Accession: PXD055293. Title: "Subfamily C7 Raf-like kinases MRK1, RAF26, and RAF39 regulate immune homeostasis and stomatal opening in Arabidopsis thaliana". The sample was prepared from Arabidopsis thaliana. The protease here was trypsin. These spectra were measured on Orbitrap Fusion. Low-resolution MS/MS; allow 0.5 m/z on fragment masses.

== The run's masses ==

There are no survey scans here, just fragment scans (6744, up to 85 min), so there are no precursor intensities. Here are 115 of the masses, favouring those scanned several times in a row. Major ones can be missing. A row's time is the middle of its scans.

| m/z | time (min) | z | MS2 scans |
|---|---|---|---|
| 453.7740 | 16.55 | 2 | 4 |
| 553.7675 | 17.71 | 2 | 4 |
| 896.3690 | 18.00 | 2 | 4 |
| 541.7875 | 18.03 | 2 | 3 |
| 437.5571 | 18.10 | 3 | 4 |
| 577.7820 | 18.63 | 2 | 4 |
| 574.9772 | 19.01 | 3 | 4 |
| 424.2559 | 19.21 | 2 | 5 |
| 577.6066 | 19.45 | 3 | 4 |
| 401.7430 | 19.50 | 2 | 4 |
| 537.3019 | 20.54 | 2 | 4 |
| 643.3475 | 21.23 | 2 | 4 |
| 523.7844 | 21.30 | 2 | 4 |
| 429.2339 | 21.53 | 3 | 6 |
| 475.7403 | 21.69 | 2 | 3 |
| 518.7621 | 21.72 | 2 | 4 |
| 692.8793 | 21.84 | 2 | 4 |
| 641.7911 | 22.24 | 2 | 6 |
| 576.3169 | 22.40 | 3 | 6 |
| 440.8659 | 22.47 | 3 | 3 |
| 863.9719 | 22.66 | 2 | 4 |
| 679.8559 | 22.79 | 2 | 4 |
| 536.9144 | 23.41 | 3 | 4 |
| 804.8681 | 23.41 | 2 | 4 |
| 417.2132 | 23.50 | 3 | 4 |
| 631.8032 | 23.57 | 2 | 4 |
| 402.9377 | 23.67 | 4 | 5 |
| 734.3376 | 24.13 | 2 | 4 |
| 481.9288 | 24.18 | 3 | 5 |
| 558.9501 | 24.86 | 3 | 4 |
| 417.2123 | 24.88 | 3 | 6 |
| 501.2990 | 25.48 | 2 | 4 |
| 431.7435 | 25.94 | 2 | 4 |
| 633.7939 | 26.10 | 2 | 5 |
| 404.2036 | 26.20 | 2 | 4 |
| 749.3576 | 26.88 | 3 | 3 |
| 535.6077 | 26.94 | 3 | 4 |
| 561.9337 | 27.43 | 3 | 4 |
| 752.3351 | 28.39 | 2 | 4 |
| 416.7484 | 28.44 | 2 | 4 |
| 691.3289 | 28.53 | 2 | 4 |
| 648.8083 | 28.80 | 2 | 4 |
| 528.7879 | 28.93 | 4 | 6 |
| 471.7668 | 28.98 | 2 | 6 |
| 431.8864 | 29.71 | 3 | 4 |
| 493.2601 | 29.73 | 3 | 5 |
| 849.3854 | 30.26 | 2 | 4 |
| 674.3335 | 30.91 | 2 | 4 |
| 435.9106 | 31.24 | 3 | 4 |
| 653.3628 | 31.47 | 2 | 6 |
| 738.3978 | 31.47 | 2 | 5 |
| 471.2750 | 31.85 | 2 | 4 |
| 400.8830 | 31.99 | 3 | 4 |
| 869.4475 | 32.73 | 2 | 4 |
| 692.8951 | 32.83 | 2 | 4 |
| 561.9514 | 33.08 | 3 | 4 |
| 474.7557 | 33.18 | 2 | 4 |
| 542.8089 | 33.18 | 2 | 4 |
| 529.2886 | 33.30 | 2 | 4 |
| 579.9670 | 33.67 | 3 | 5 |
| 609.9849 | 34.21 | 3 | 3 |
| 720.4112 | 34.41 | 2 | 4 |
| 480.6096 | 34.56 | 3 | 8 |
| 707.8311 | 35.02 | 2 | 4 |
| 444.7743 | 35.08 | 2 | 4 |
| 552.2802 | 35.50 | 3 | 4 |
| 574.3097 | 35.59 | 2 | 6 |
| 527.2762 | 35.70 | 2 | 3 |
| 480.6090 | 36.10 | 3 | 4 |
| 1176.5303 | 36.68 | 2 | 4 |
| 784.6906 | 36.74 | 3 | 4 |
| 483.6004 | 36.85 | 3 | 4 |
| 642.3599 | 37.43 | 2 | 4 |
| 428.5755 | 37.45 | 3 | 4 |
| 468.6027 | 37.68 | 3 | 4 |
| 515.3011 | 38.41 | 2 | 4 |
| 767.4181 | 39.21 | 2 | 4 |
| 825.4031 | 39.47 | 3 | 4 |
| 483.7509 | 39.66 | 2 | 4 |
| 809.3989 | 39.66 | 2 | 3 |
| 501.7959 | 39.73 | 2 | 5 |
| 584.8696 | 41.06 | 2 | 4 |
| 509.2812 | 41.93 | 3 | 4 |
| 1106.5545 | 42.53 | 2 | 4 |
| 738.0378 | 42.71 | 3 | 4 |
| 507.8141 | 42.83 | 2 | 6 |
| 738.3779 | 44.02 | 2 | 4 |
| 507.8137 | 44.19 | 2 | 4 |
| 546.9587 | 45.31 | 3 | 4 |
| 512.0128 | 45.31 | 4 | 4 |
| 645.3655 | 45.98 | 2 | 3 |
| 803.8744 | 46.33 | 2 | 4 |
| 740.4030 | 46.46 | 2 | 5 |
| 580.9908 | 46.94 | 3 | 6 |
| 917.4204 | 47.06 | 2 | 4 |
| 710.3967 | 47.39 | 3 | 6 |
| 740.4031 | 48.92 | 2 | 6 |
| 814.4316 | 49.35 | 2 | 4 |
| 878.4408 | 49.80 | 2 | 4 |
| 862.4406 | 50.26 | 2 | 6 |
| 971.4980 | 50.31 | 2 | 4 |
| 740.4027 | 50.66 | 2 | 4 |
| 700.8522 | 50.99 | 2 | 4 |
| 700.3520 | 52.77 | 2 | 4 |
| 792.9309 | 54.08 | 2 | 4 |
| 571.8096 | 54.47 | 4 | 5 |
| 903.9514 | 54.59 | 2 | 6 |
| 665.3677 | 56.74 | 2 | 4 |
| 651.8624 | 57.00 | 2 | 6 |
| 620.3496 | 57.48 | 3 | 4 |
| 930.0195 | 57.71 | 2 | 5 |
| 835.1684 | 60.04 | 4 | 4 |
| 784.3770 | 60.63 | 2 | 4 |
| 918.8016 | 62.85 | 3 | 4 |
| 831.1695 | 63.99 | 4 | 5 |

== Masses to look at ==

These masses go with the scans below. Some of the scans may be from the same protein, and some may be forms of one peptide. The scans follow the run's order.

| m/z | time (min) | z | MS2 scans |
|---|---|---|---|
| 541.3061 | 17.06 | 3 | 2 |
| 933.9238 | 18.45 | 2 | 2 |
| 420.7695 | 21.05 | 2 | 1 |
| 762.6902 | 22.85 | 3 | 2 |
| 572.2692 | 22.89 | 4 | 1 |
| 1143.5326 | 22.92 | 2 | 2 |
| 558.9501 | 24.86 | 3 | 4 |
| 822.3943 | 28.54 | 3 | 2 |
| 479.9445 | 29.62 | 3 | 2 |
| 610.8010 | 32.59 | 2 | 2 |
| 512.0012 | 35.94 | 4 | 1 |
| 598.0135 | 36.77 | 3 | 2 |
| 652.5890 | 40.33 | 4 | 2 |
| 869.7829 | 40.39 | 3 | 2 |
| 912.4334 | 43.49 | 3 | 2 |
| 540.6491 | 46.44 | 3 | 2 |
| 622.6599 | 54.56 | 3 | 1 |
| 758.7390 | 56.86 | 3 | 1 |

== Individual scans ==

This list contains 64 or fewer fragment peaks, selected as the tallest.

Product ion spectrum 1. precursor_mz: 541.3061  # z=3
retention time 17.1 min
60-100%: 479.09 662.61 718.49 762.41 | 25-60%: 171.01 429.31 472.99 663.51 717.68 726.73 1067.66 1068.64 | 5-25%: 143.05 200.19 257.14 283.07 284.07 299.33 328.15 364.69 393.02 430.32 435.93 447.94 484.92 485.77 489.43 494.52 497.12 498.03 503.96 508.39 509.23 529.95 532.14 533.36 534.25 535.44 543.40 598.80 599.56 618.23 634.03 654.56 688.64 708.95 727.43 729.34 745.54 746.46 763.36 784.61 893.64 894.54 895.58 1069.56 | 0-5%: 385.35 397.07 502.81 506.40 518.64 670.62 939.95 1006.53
Proposed peptide: VAQGAKPGEGGQLPGKK
P(correct): 0.99
Assignments:
* 429.31 = y4
* 727.43 = y7
* 784.61 = y8
* 393.02 = y8++
* 1067.66 = y11
* 534.25 = y11++
* 598.80 = y12++
* 634.03 = y13++
* 662.61 = y14++
* 726.73 = y15++
* 484.92 = y15+++
* 762.41 = y16++
* 508.39 = y16+++
* 171.01 = b2
* 257.14 = y2-H2O
* 143.05 = a2
* 299.33 = b3 or y9-H2O+++
* 895.58 = b10 or y9-H2O
* 535.44 = precursor-H2O+++
* 1068.64 = y11 isotope

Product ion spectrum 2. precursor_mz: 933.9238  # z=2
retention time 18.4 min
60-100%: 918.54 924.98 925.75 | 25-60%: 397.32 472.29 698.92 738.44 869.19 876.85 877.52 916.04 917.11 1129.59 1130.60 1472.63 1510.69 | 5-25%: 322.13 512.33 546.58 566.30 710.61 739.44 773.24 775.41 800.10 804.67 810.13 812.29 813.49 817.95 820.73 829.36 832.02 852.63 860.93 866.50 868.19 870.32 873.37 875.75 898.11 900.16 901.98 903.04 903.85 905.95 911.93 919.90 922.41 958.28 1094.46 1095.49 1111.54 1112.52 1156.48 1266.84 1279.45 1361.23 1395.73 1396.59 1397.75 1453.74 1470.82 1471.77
Proposed peptide: DKLDEGDNNKPEDYSK
P(correct): 0.99
Assignments:
* 397.32 = y3
* 512.33 = y4
* 738.44 = y6
* 866.50 = y7
* 1094.46 = y9
* 1395.73 = y12
* 1510.69 = y13
* 472.29 = b4
* 1129.59 = b10
* 1470.82 = b13
* 1111.54 = b10-H2O
* 1112.52 = b10-NH3
* 1453.74 = b13-NH3
* 924.98 = precursor-H2O++
* 739.44 = y6 isotope
* 1130.60 = b10 isotope
* 1471.77 = b13 isotope

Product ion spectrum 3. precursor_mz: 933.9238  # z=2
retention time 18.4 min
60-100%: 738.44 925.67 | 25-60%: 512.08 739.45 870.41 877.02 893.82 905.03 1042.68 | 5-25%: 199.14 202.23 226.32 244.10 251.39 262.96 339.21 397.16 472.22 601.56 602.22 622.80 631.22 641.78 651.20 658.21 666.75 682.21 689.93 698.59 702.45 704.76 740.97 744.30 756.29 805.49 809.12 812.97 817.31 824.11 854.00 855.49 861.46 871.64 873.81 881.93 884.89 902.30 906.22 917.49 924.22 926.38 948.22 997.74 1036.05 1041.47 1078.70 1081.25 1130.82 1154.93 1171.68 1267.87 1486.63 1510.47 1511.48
Same precursor as scan 2 and at about the same time. Recurring here: that scan's b4, y3, y4, y6 and y13.
Proposed peptide: DKLDEGDNNKPEDYSK
P(correct): 0.99
Assignments:
* 397.16 = y3
* 512.08 = y4
* 738.44 = y6
* 698.59 = y12++
* 1510.47 = y13
* 244.10 = b2
* 472.22 = b4
* 658.21 = b6
* 339.21 = b3-H2O
* 756.29 = b7-NH3
* 870.41 = b8-NH3
* 1511.48 = y13 isotope

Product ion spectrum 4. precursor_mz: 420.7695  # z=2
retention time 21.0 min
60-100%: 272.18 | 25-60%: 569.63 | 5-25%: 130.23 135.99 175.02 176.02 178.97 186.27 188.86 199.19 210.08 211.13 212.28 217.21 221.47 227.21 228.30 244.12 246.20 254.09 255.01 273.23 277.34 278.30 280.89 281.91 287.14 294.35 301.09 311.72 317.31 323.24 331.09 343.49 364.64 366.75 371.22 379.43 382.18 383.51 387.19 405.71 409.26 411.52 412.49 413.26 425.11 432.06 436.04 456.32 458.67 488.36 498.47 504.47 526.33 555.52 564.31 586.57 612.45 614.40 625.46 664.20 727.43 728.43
Proposed peptide: LLVKDPR
P(correct): 0.65
Other contenders: other - 0.35
Assignments:
* 175.02 = y1
* 272.18 = y2
* 387.19 = y3
* 614.40 = y5
* 727.43 = y6
* 227.21 = b2
* 199.19 = a2

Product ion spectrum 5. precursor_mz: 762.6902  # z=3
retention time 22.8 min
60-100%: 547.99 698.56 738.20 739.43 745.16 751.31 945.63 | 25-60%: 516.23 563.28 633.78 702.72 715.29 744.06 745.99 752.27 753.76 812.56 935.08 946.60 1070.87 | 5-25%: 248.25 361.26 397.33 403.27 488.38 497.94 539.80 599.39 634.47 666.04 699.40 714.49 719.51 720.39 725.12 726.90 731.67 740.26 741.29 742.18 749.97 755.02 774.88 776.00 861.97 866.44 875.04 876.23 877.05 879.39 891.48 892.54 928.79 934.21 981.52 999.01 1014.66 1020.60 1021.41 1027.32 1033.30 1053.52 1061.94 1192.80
Compared with scan 2, the neutral mass is about 419.22 Da heavier. Recurring here: scan 2's y3, y6 and y7. Shifted by that mass: scan 2's b4 to 891.48 (b8 here).
Proposed peptide: GSFKDKLDEGDNNKPEDYSK
P(correct): 0.99
Assignments:
* 397.33 = y3
* 738.20 = y6
* 866.44 = y7
* 547.99 = y9++
* 633.78 = y11++
* 698.56 = y12++
* 812.56 = y14++
* 934.21 = y16++
* 744.06 = y19+++
* 891.48 = b8
* 1020.60 = b9
* 774.88 = b14++
* 945.63 = b17++
* 1027.32 = b18++
* 1070.87 = b19++
* 720.39 = y6-H2O
* 403.27 = b4-NH3

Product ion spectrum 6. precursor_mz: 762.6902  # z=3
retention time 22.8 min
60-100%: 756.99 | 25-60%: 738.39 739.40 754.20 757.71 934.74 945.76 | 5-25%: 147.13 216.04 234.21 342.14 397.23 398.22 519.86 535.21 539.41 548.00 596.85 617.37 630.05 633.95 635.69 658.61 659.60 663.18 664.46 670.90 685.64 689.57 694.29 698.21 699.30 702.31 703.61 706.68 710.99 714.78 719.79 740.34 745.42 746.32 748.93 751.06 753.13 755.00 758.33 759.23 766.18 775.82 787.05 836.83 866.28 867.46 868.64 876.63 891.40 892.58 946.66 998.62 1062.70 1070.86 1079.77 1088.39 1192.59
Same precursor as scan 5 and at about the same time. Shared peaks include scan 5's b17++, b19++, y3, y6, y7, y9++, y11++ and y12++.
Proposed peptide: GSFKDKLDEGDNNKPEDYSK
P(correct): 0.99
Assignments:
* 147.13 = y1
* 234.21 = y2
* 397.23 = y3
* 738.39 = y6
* 866.28 = y7
* 548.00 = y9++
* 633.95 = y11++
* 698.21 = y12++
* 876.63 = y15++
* 535.21 = b5
* 663.18 = b6
* 891.40 = b8
* 539.41 = b10++
* 1192.59 = b11
* 710.99 = b13++
* 945.76 = b17++
* 1070.86 = b19++
* 756.99 = precursor-H2O+++

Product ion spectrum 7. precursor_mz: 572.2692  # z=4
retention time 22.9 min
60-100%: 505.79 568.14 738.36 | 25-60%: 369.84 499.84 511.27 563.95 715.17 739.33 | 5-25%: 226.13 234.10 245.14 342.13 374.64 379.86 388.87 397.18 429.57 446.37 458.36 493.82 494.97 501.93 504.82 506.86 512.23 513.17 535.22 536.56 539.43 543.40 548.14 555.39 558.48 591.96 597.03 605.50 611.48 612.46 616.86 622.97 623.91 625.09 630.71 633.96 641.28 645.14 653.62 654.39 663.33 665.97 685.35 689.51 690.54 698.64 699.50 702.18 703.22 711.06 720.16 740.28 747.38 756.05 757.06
The same neutral mass as scan 5, at another charge and at about the same time. Recurring here: that scan's y3, y6, y11++ and y12++.
Proposed peptide: GSFKDKLDEGDNNKPEDYSK
P(correct): 0.99
Assignments:
* 234.10 = y2
* 397.18 = y3
* 641.28 = y5
* 738.36 = y6
* 369.84 = y6++
* 605.50 = y10++
* 633.96 = y11++
* 698.64 = y12++
* 756.05 = y13++
* 535.22 = b5
* 663.33 = b6
* 388.87 = b7++
* 446.37 = b8++
* 539.43 = b10++
* 711.06 = b13++
* 568.14 = precursor-H2O++++
* 739.33 = y6 isotope

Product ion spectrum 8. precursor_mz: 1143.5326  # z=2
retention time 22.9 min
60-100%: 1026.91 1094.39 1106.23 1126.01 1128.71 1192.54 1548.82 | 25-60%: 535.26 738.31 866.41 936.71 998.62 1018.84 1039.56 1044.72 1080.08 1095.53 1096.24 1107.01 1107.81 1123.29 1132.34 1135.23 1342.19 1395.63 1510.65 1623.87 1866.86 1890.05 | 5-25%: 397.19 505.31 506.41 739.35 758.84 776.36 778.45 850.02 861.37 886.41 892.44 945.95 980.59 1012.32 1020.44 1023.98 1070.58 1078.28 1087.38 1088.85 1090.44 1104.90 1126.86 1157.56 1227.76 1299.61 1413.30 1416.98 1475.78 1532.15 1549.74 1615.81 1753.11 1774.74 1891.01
The same neutral mass as scan 5, at another charge and at about the same time. The peaks in common include that scan's b9, b18++, b19++, y3, y6 and y7.
Proposed peptide: GSFKDKLDEGDNNKPEDYSK
P(correct): 0.99
Assignments:
* 397.19 = y3
* 738.31 = y6
* 866.41 = y7
* 980.59 = y8
* 1094.39 = y9
* 1395.63 = y12
* 1510.65 = y13
* 1623.87 = y14
* 1866.86 = y16
* 535.26 = b5
* 776.36 = b7
* 1020.44 = b9
* 1192.54 = b11
* 1548.82 = b14
* 1774.74 = b16
* 1890.05 = b17
* 1026.91 = b18++
* 1070.58 = b19++
* 1095.53 = y9 isotope
* 1549.74 = b14 isotope
* 1891.01 = b17 isotope

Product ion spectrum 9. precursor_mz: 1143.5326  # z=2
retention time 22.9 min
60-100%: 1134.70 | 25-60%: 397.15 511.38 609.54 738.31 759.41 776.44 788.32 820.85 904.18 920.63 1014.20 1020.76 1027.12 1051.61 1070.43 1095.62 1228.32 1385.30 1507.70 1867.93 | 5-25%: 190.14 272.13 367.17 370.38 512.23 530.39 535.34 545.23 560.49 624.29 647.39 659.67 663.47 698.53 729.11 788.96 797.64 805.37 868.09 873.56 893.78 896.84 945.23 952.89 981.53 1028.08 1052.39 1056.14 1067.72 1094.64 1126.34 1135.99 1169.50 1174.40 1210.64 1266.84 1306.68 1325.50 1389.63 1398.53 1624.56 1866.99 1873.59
The same precursor as scan 8 and at about the same time. Recurring here: scan 8's b7, b9, b18++, b19++, y3, y6, y9 and y16.
Proposed peptide: GSFKDKLDEGDNNKPEDYSK
P(correct): 0.99
Assignments:
* 397.15 = y3
* 738.31 = y6
* 1094.64 = y9
* 698.53 = y12++
* 1866.99 = y16
* 535.34 = b5
* 663.47 = b6
* 776.44 = b7
* 1020.76 = b9
* 1306.68 = b12
* 1027.12 = b18++
* 1070.43 = b19++
* 624.29 = y5-NH3
* 759.41 = b7-NH3
* 873.56 = b8-H2O
* 1174.40 = b11-H2O
* 1134.70 = precursor-H2O++

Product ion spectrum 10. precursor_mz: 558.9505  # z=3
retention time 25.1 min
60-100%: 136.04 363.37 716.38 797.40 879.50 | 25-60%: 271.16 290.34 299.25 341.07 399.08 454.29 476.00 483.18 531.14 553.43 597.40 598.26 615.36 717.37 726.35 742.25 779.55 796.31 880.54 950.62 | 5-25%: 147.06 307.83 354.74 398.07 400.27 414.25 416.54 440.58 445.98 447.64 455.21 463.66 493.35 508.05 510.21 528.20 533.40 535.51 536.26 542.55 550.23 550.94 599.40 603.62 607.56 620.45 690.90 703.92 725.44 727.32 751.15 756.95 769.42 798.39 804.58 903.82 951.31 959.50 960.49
Proposed peptide: RNPDNQAYYVLGHK
P(correct): 0.99
Assignments:
* 147.06 = y1
* 341.07 = y3
* 454.29 = y4
* 553.43 = y5
* 716.38 = y6
* 879.50 = y7
* 440.58 = y7++
* 950.62 = y8
* 476.00 = y8++
* 271.16 = b2
* 483.18 = b4
* 299.25 = b5++
* 725.44 = b6
* 363.37 = b6++
* 796.31 = b7
* 399.08 = b7++
* 959.50 = b8
* 136.04 = immonium Y
* 455.21 = y4 isotope
* 717.37 = y6 isotope
* 880.54 = y7 isotope

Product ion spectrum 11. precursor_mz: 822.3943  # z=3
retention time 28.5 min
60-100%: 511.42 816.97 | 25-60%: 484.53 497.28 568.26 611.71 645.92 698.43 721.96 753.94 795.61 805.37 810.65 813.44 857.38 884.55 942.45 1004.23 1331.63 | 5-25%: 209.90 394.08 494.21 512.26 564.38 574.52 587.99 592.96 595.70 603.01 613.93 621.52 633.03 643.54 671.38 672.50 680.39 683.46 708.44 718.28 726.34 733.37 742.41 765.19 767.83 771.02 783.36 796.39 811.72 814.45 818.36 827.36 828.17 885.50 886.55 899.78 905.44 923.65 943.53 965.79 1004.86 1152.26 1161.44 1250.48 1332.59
Proposed peptide: RLLEGEDAHLSSSQFSSGSQSSR
P(correct): 0.99
Assignments:
* 564.38 = y5
* 708.44 = y7
* 942.45 = y9
* 1331.63 = y13
* 813.44 = b7
* 511.42 = b9++
* 568.26 = b10++
* 611.71 = b11++
* 613.93 = y12-H2O++
* 680.39 = b6-H2O
* 645.92 = b12-H2O++
* 698.43 = b6 or b13++
* 884.55 = y17++ or b8
* 814.45 = b7 isotope
* 943.53 = y9 isotope
* 1332.59 = y13 isotope

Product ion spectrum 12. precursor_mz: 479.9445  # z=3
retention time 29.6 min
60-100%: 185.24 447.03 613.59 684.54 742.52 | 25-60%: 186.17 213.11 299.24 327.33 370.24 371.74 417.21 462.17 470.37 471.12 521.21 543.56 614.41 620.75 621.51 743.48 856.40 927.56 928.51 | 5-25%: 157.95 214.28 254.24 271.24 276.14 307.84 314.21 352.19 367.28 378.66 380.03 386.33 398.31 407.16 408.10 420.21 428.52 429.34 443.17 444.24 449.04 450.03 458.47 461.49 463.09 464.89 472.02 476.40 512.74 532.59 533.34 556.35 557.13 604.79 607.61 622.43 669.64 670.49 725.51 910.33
Proposed peptide: VINALANPIDGRGK
P(correct): 0.98
Assignments:
* 417.21 = y4
* 742.52 = y7
* 371.74 = y7++
* 856.40 = y8
* 927.56 = y9
* 556.35 = y11++
* 613.59 = y12++
* 447.03 = y13+++
* 213.11 = b2
* 327.33 = b3
* 398.31 = b4
* 185.24 = a2
* 299.24 = a3
* 743.48 = y7 isotope
* 928.51 = y9 isotope

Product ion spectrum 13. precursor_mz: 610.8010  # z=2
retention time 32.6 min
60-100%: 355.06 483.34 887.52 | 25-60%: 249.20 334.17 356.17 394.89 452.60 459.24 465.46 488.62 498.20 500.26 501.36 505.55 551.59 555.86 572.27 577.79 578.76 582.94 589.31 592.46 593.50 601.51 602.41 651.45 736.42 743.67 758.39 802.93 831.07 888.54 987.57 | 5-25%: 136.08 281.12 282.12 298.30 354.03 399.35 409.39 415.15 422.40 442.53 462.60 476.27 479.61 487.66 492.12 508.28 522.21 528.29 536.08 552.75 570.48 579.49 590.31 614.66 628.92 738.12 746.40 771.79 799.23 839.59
Proposed peptide: M(ox)SVEADINGLR
P(correct): 0.25
Other contenders: other - 0.75
Assignments:
* 459.24 = y4
* 572.27 = y5
* 758.39 = y7
* 887.52 = y8
* 334.17 = b3
* 888.54 = y8 isotope

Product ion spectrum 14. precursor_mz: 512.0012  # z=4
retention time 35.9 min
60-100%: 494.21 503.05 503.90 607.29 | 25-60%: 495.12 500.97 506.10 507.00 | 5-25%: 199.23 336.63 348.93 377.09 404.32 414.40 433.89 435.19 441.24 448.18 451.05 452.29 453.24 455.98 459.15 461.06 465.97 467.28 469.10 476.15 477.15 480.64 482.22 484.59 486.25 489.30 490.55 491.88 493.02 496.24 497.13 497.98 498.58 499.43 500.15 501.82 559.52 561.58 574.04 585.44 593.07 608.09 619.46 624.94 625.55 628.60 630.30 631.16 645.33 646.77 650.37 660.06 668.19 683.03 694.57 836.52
Proposed peptide: no confident match

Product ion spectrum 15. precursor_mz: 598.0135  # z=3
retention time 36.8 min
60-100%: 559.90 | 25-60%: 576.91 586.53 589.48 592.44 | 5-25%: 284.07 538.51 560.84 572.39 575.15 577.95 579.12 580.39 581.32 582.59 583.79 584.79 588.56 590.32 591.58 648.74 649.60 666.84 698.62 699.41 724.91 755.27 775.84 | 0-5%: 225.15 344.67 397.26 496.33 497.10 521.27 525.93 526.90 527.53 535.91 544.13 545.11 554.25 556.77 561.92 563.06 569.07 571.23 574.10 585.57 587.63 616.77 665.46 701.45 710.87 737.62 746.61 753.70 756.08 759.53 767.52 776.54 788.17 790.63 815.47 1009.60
Proposed peptide: DPALVIPLREPIM(ox)RR
P(correct): 0.98
Assignments:
* 698.62 = y11++
* 755.27 = y12++
* 790.63 = y13++
* 559.90 = y14+++
* 284.07 = b3
* 397.26 = b4
* 496.33 = b5
* 583.79 = y9-NH3++ or y9-H2O++
* 648.74 = y10++ or b12-H2O++

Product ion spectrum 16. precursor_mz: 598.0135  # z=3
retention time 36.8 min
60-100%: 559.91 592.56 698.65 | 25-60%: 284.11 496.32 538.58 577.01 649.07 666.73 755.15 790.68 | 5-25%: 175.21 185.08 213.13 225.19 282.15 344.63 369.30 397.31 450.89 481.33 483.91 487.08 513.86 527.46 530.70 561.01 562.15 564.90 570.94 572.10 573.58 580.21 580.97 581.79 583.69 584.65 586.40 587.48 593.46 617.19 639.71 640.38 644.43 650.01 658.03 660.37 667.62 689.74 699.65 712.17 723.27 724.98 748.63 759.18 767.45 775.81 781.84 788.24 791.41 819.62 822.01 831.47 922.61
The same precursor as scan 15 and at about the same time. Shared peaks include that scan's b3, b4, b5, y11++, y12++, y13++ and y14+++.
Proposed peptide: DPALVIPLREPIM(ox)RR
P(correct): 0.99
Assignments:
* 175.21 = y1
* 487.08 = y7++
* 649.07 = y10++
* 698.65 = y11++
* 755.15 = y12++
* 790.68 = y13++
* 559.91 = y14+++
* 213.13 = b2
* 284.11 = b3
* 397.31 = b4
* 496.32 = b5
* 819.62 = b8
* 658.03 = b12++
* 185.08 = a2

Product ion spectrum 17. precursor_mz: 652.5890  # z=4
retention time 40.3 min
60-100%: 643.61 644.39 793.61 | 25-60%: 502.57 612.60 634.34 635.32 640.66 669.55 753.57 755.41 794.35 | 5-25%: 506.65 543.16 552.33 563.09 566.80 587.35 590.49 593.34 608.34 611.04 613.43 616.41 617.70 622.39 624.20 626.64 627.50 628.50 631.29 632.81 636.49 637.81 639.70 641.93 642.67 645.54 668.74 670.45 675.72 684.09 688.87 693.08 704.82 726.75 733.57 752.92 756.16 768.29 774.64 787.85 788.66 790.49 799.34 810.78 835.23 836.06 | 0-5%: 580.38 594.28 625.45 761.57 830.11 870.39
Proposed peptide: DNNSNNNSKDPALVIPLREPIMR
P(correct): 0.99
Assignments:
* 752.92 = y13++
* 502.57 = y13+++
* 810.78 = y14++
* 793.61 = y21+++
* 552.33 = b10++
* 612.60 = y16+++ or y10++
* 755.41 = y20+++ or b7-H2O

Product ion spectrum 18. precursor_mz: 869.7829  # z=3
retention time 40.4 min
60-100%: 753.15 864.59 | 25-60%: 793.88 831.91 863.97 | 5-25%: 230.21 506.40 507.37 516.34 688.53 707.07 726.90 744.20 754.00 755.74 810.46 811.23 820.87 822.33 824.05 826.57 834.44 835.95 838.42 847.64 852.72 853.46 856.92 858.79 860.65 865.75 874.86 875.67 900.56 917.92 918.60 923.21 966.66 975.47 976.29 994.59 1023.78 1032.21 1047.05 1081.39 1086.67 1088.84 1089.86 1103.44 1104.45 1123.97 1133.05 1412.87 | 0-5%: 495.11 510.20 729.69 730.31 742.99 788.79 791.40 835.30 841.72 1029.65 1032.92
The same neutral mass as scan 17, in a different charge state and at about the same time. Shared peaks include that scan's y13++, y14++ and y21+++.
Proposed peptide: DNNSNNNSKDPALVIPLREPIMR
P(correct): 0.99
Assignments:
* 516.34 = y4
* 506.40 = y8++
* 753.15 = y13++
* 810.46 = y14++
* 874.86 = y15++
* 975.47 = y17++
* 1032.21 = y18++
* 755.74 = y20+++
* 793.88 = y21+++
* 831.91 = y22+++
* 230.21 = b2
* 1103.44 = b10
* 847.64 = b16++
* 994.59 = y8-NH3
* 1123.97 = y20-H2O++ or y20-NH3++
* 863.97 = precursor-H2O+++

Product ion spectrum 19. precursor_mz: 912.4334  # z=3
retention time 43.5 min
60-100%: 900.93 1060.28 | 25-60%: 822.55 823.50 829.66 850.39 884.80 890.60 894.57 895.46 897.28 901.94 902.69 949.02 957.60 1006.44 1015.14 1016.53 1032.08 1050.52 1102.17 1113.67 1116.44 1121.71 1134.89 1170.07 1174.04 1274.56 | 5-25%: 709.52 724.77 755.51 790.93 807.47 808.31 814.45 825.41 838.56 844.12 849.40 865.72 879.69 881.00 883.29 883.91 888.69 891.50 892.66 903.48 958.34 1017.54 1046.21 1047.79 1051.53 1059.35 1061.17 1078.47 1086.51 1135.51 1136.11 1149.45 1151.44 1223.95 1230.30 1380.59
Proposed peptide: TSTTNLSSNSDHSPNAADIIAQEFSK
P(correct): 0.90
Assignments:
* 709.52 = y6
* 822.55 = y7
* 1050.52 = y9
* 1121.71 = y10
* 814.45 = y15++
* 1116.44 = y21++
* 1223.95 = y23++
* 1274.56 = y24++
* 808.31 = b16++
* 900.93 = b18++
* 957.60 = b19++
* 1113.67 = b22++
* 823.50 = y7 isotope
* 1051.53 = y9 isotope

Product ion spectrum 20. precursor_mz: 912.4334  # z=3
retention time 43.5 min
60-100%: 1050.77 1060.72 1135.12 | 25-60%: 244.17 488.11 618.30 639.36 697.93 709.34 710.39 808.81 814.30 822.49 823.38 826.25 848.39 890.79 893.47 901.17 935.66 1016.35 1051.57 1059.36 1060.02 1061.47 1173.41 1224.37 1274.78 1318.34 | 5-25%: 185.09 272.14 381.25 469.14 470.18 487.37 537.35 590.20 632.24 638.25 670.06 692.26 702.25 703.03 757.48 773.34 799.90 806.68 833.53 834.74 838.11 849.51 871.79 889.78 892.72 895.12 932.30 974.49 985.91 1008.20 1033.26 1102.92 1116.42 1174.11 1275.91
Same precursor as scan 19 and at about the same time. Recurring here: that scan's b18++, y6, y7, y9, y15++ and y21++.
Proposed peptide: TSTTNLSSNSDHSPNAADIIAQEFSK
P(correct): 0.99
Assignments:
* 381.25 = y3
* 638.25 = y5
* 709.34 = y6
* 822.49 = y7
* 935.66 = y8
* 1050.77 = y9
* 702.25 = y13++
* 814.30 = y15++
* 871.79 = y16++
* 1016.35 = y19++
* 1059.36 = y20++
* 1116.42 = y21++
* 1173.41 = y22++
* 618.30 = b6
* 901.17 = b18++
* 272.14 = b3-H2O
* 487.37 = b5-H2O
* 710.39 = y6 isotope
* 1051.57 = y9 isotope

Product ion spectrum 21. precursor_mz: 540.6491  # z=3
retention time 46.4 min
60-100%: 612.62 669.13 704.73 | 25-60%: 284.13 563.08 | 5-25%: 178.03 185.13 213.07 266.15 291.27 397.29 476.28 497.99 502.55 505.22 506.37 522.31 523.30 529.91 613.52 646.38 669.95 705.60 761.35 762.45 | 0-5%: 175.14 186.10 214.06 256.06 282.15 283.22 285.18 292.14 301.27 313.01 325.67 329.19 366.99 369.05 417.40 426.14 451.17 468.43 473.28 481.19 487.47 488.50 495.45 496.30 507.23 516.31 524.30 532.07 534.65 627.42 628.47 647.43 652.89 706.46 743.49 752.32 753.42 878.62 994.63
Compared with scan 18, the neutral mass is about 987.40 Da lighter. The peaks in common include scan 18's y4 and y8++. Moved by the same mass, divided by the ion's charge: scan 18's y22+++ to 502.55 (y13+++ here).
Proposed peptide: DPALVIPLREPIMR
P(correct): 0.99
Assignments:
* 175.14 = y1
* 516.31 = y4
* 506.37 = y8++
* 563.08 = y9++
* 612.62 = y10++
* 669.13 = y11++
* 704.73 = y12++
* 502.55 = y13+++
* 213.07 = b2
* 284.13 = b3
* 397.29 = b4
* 496.30 = b5
* 488.50 = b9++
* 627.42 = y5-H2O
* 266.15 = b3-H2O
* 185.13 = a2
* 256.06 = a3

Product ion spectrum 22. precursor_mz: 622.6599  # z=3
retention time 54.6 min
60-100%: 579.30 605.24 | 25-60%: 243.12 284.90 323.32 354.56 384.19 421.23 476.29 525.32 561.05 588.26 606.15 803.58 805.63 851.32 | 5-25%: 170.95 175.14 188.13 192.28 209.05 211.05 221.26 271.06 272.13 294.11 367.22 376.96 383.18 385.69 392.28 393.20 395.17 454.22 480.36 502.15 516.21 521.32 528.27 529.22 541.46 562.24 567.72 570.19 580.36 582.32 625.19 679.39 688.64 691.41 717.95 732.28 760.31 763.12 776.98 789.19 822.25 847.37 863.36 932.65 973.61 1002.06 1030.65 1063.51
Proposed peptide: none found

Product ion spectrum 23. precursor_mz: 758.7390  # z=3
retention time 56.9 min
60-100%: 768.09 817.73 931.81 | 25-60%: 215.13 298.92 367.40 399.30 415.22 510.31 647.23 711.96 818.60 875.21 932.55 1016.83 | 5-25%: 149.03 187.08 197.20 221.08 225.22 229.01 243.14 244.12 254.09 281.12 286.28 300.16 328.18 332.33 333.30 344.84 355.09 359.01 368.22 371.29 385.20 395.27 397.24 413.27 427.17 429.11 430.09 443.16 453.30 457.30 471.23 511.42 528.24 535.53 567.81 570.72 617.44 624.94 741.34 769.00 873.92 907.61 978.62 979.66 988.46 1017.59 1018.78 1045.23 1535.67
Proposed peptide: ELGIDIVIEGTGVFVDREGAGK
P(correct): 0.99
Assignments:
* 332.33 = y4
* 617.44 = y6
* 978.62 = y9
* 567.81 = y11++
* 647.23 = y13++
* 768.09 = y15++
* 817.73 = y16++
* 873.92 = y17++
* 931.81 = y18++
* 988.46 = y19++
* 1016.83 = y20++
* 243.14 = b2
* 413.27 = b4
* 528.24 = b5
* 570.72 = b11++
* 907.61 = b17++
* 187.08 = y2-NH3
* 225.22 = b2-H2O
* 395.27 = b4-H2O
* 510.31 = b5-H2O
* 215.13 = a2

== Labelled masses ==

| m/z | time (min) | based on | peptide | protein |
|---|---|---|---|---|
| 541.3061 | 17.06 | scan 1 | VAQGAKPGEGGQLPGKK | GLU1 (or a close relative) |
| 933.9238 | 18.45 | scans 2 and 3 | DKLDEGDNNKPEDYSK | CPK5 |
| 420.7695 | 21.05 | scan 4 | LLVKDPR (uncertain) | - |
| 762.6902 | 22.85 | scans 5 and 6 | GSFKDKLDEGDNNKPEDYSK | CPK5 |
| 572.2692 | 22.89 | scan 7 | GSFKDKLDEGDNNKPEDYSK | CPK5 |
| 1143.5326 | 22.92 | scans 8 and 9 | GSFKDKLDEGDNNKPEDYSK | CPK5 |
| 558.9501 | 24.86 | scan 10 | RNPDNQAYYVLGHK | CPK5 |
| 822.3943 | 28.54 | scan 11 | RLLEGEDAHLSSSQFSSGSQSSR | KRT14 of Homo sapiens (or a close relative), a contaminant |
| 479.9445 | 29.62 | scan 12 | VINALANPIDGRGK | atpA |
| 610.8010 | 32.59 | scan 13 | M(ox)SVEADINGLR (only a guess) | KRT14 of Homo sapiens (or a close relative), a contaminant, if the peptide is right |
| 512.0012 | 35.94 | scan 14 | unlabelled | - |
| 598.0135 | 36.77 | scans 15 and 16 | DPALVIPLREPIM(ox)RR | CPK5 |
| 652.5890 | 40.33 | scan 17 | DNNSNNNSKDPALVIPLREPIMR | CPK5 |
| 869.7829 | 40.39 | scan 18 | DNNSNNNSKDPALVIPLREPIMR | CPK5 |
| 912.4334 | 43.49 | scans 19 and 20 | TSTTNLSSNSDHSPNAADIIAQEFSK | CPK5 |
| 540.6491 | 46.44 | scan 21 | DPALVIPLREPIMR | CPK5 |
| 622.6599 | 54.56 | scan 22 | unlabelled | - |
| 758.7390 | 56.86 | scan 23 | ELGIDIVIEGTGVFVDREGAGK | GAPA1 |

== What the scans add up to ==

- Scans 2, 3, 5, 6, 7, 8, 9, 10, 15, 16, 17, 18, 19, 20 and 21: 7 peptides of Calcium-dependent protein kinase 5 (CPK5, Q38871). These scans cover residues 7-89 of its 556 residues.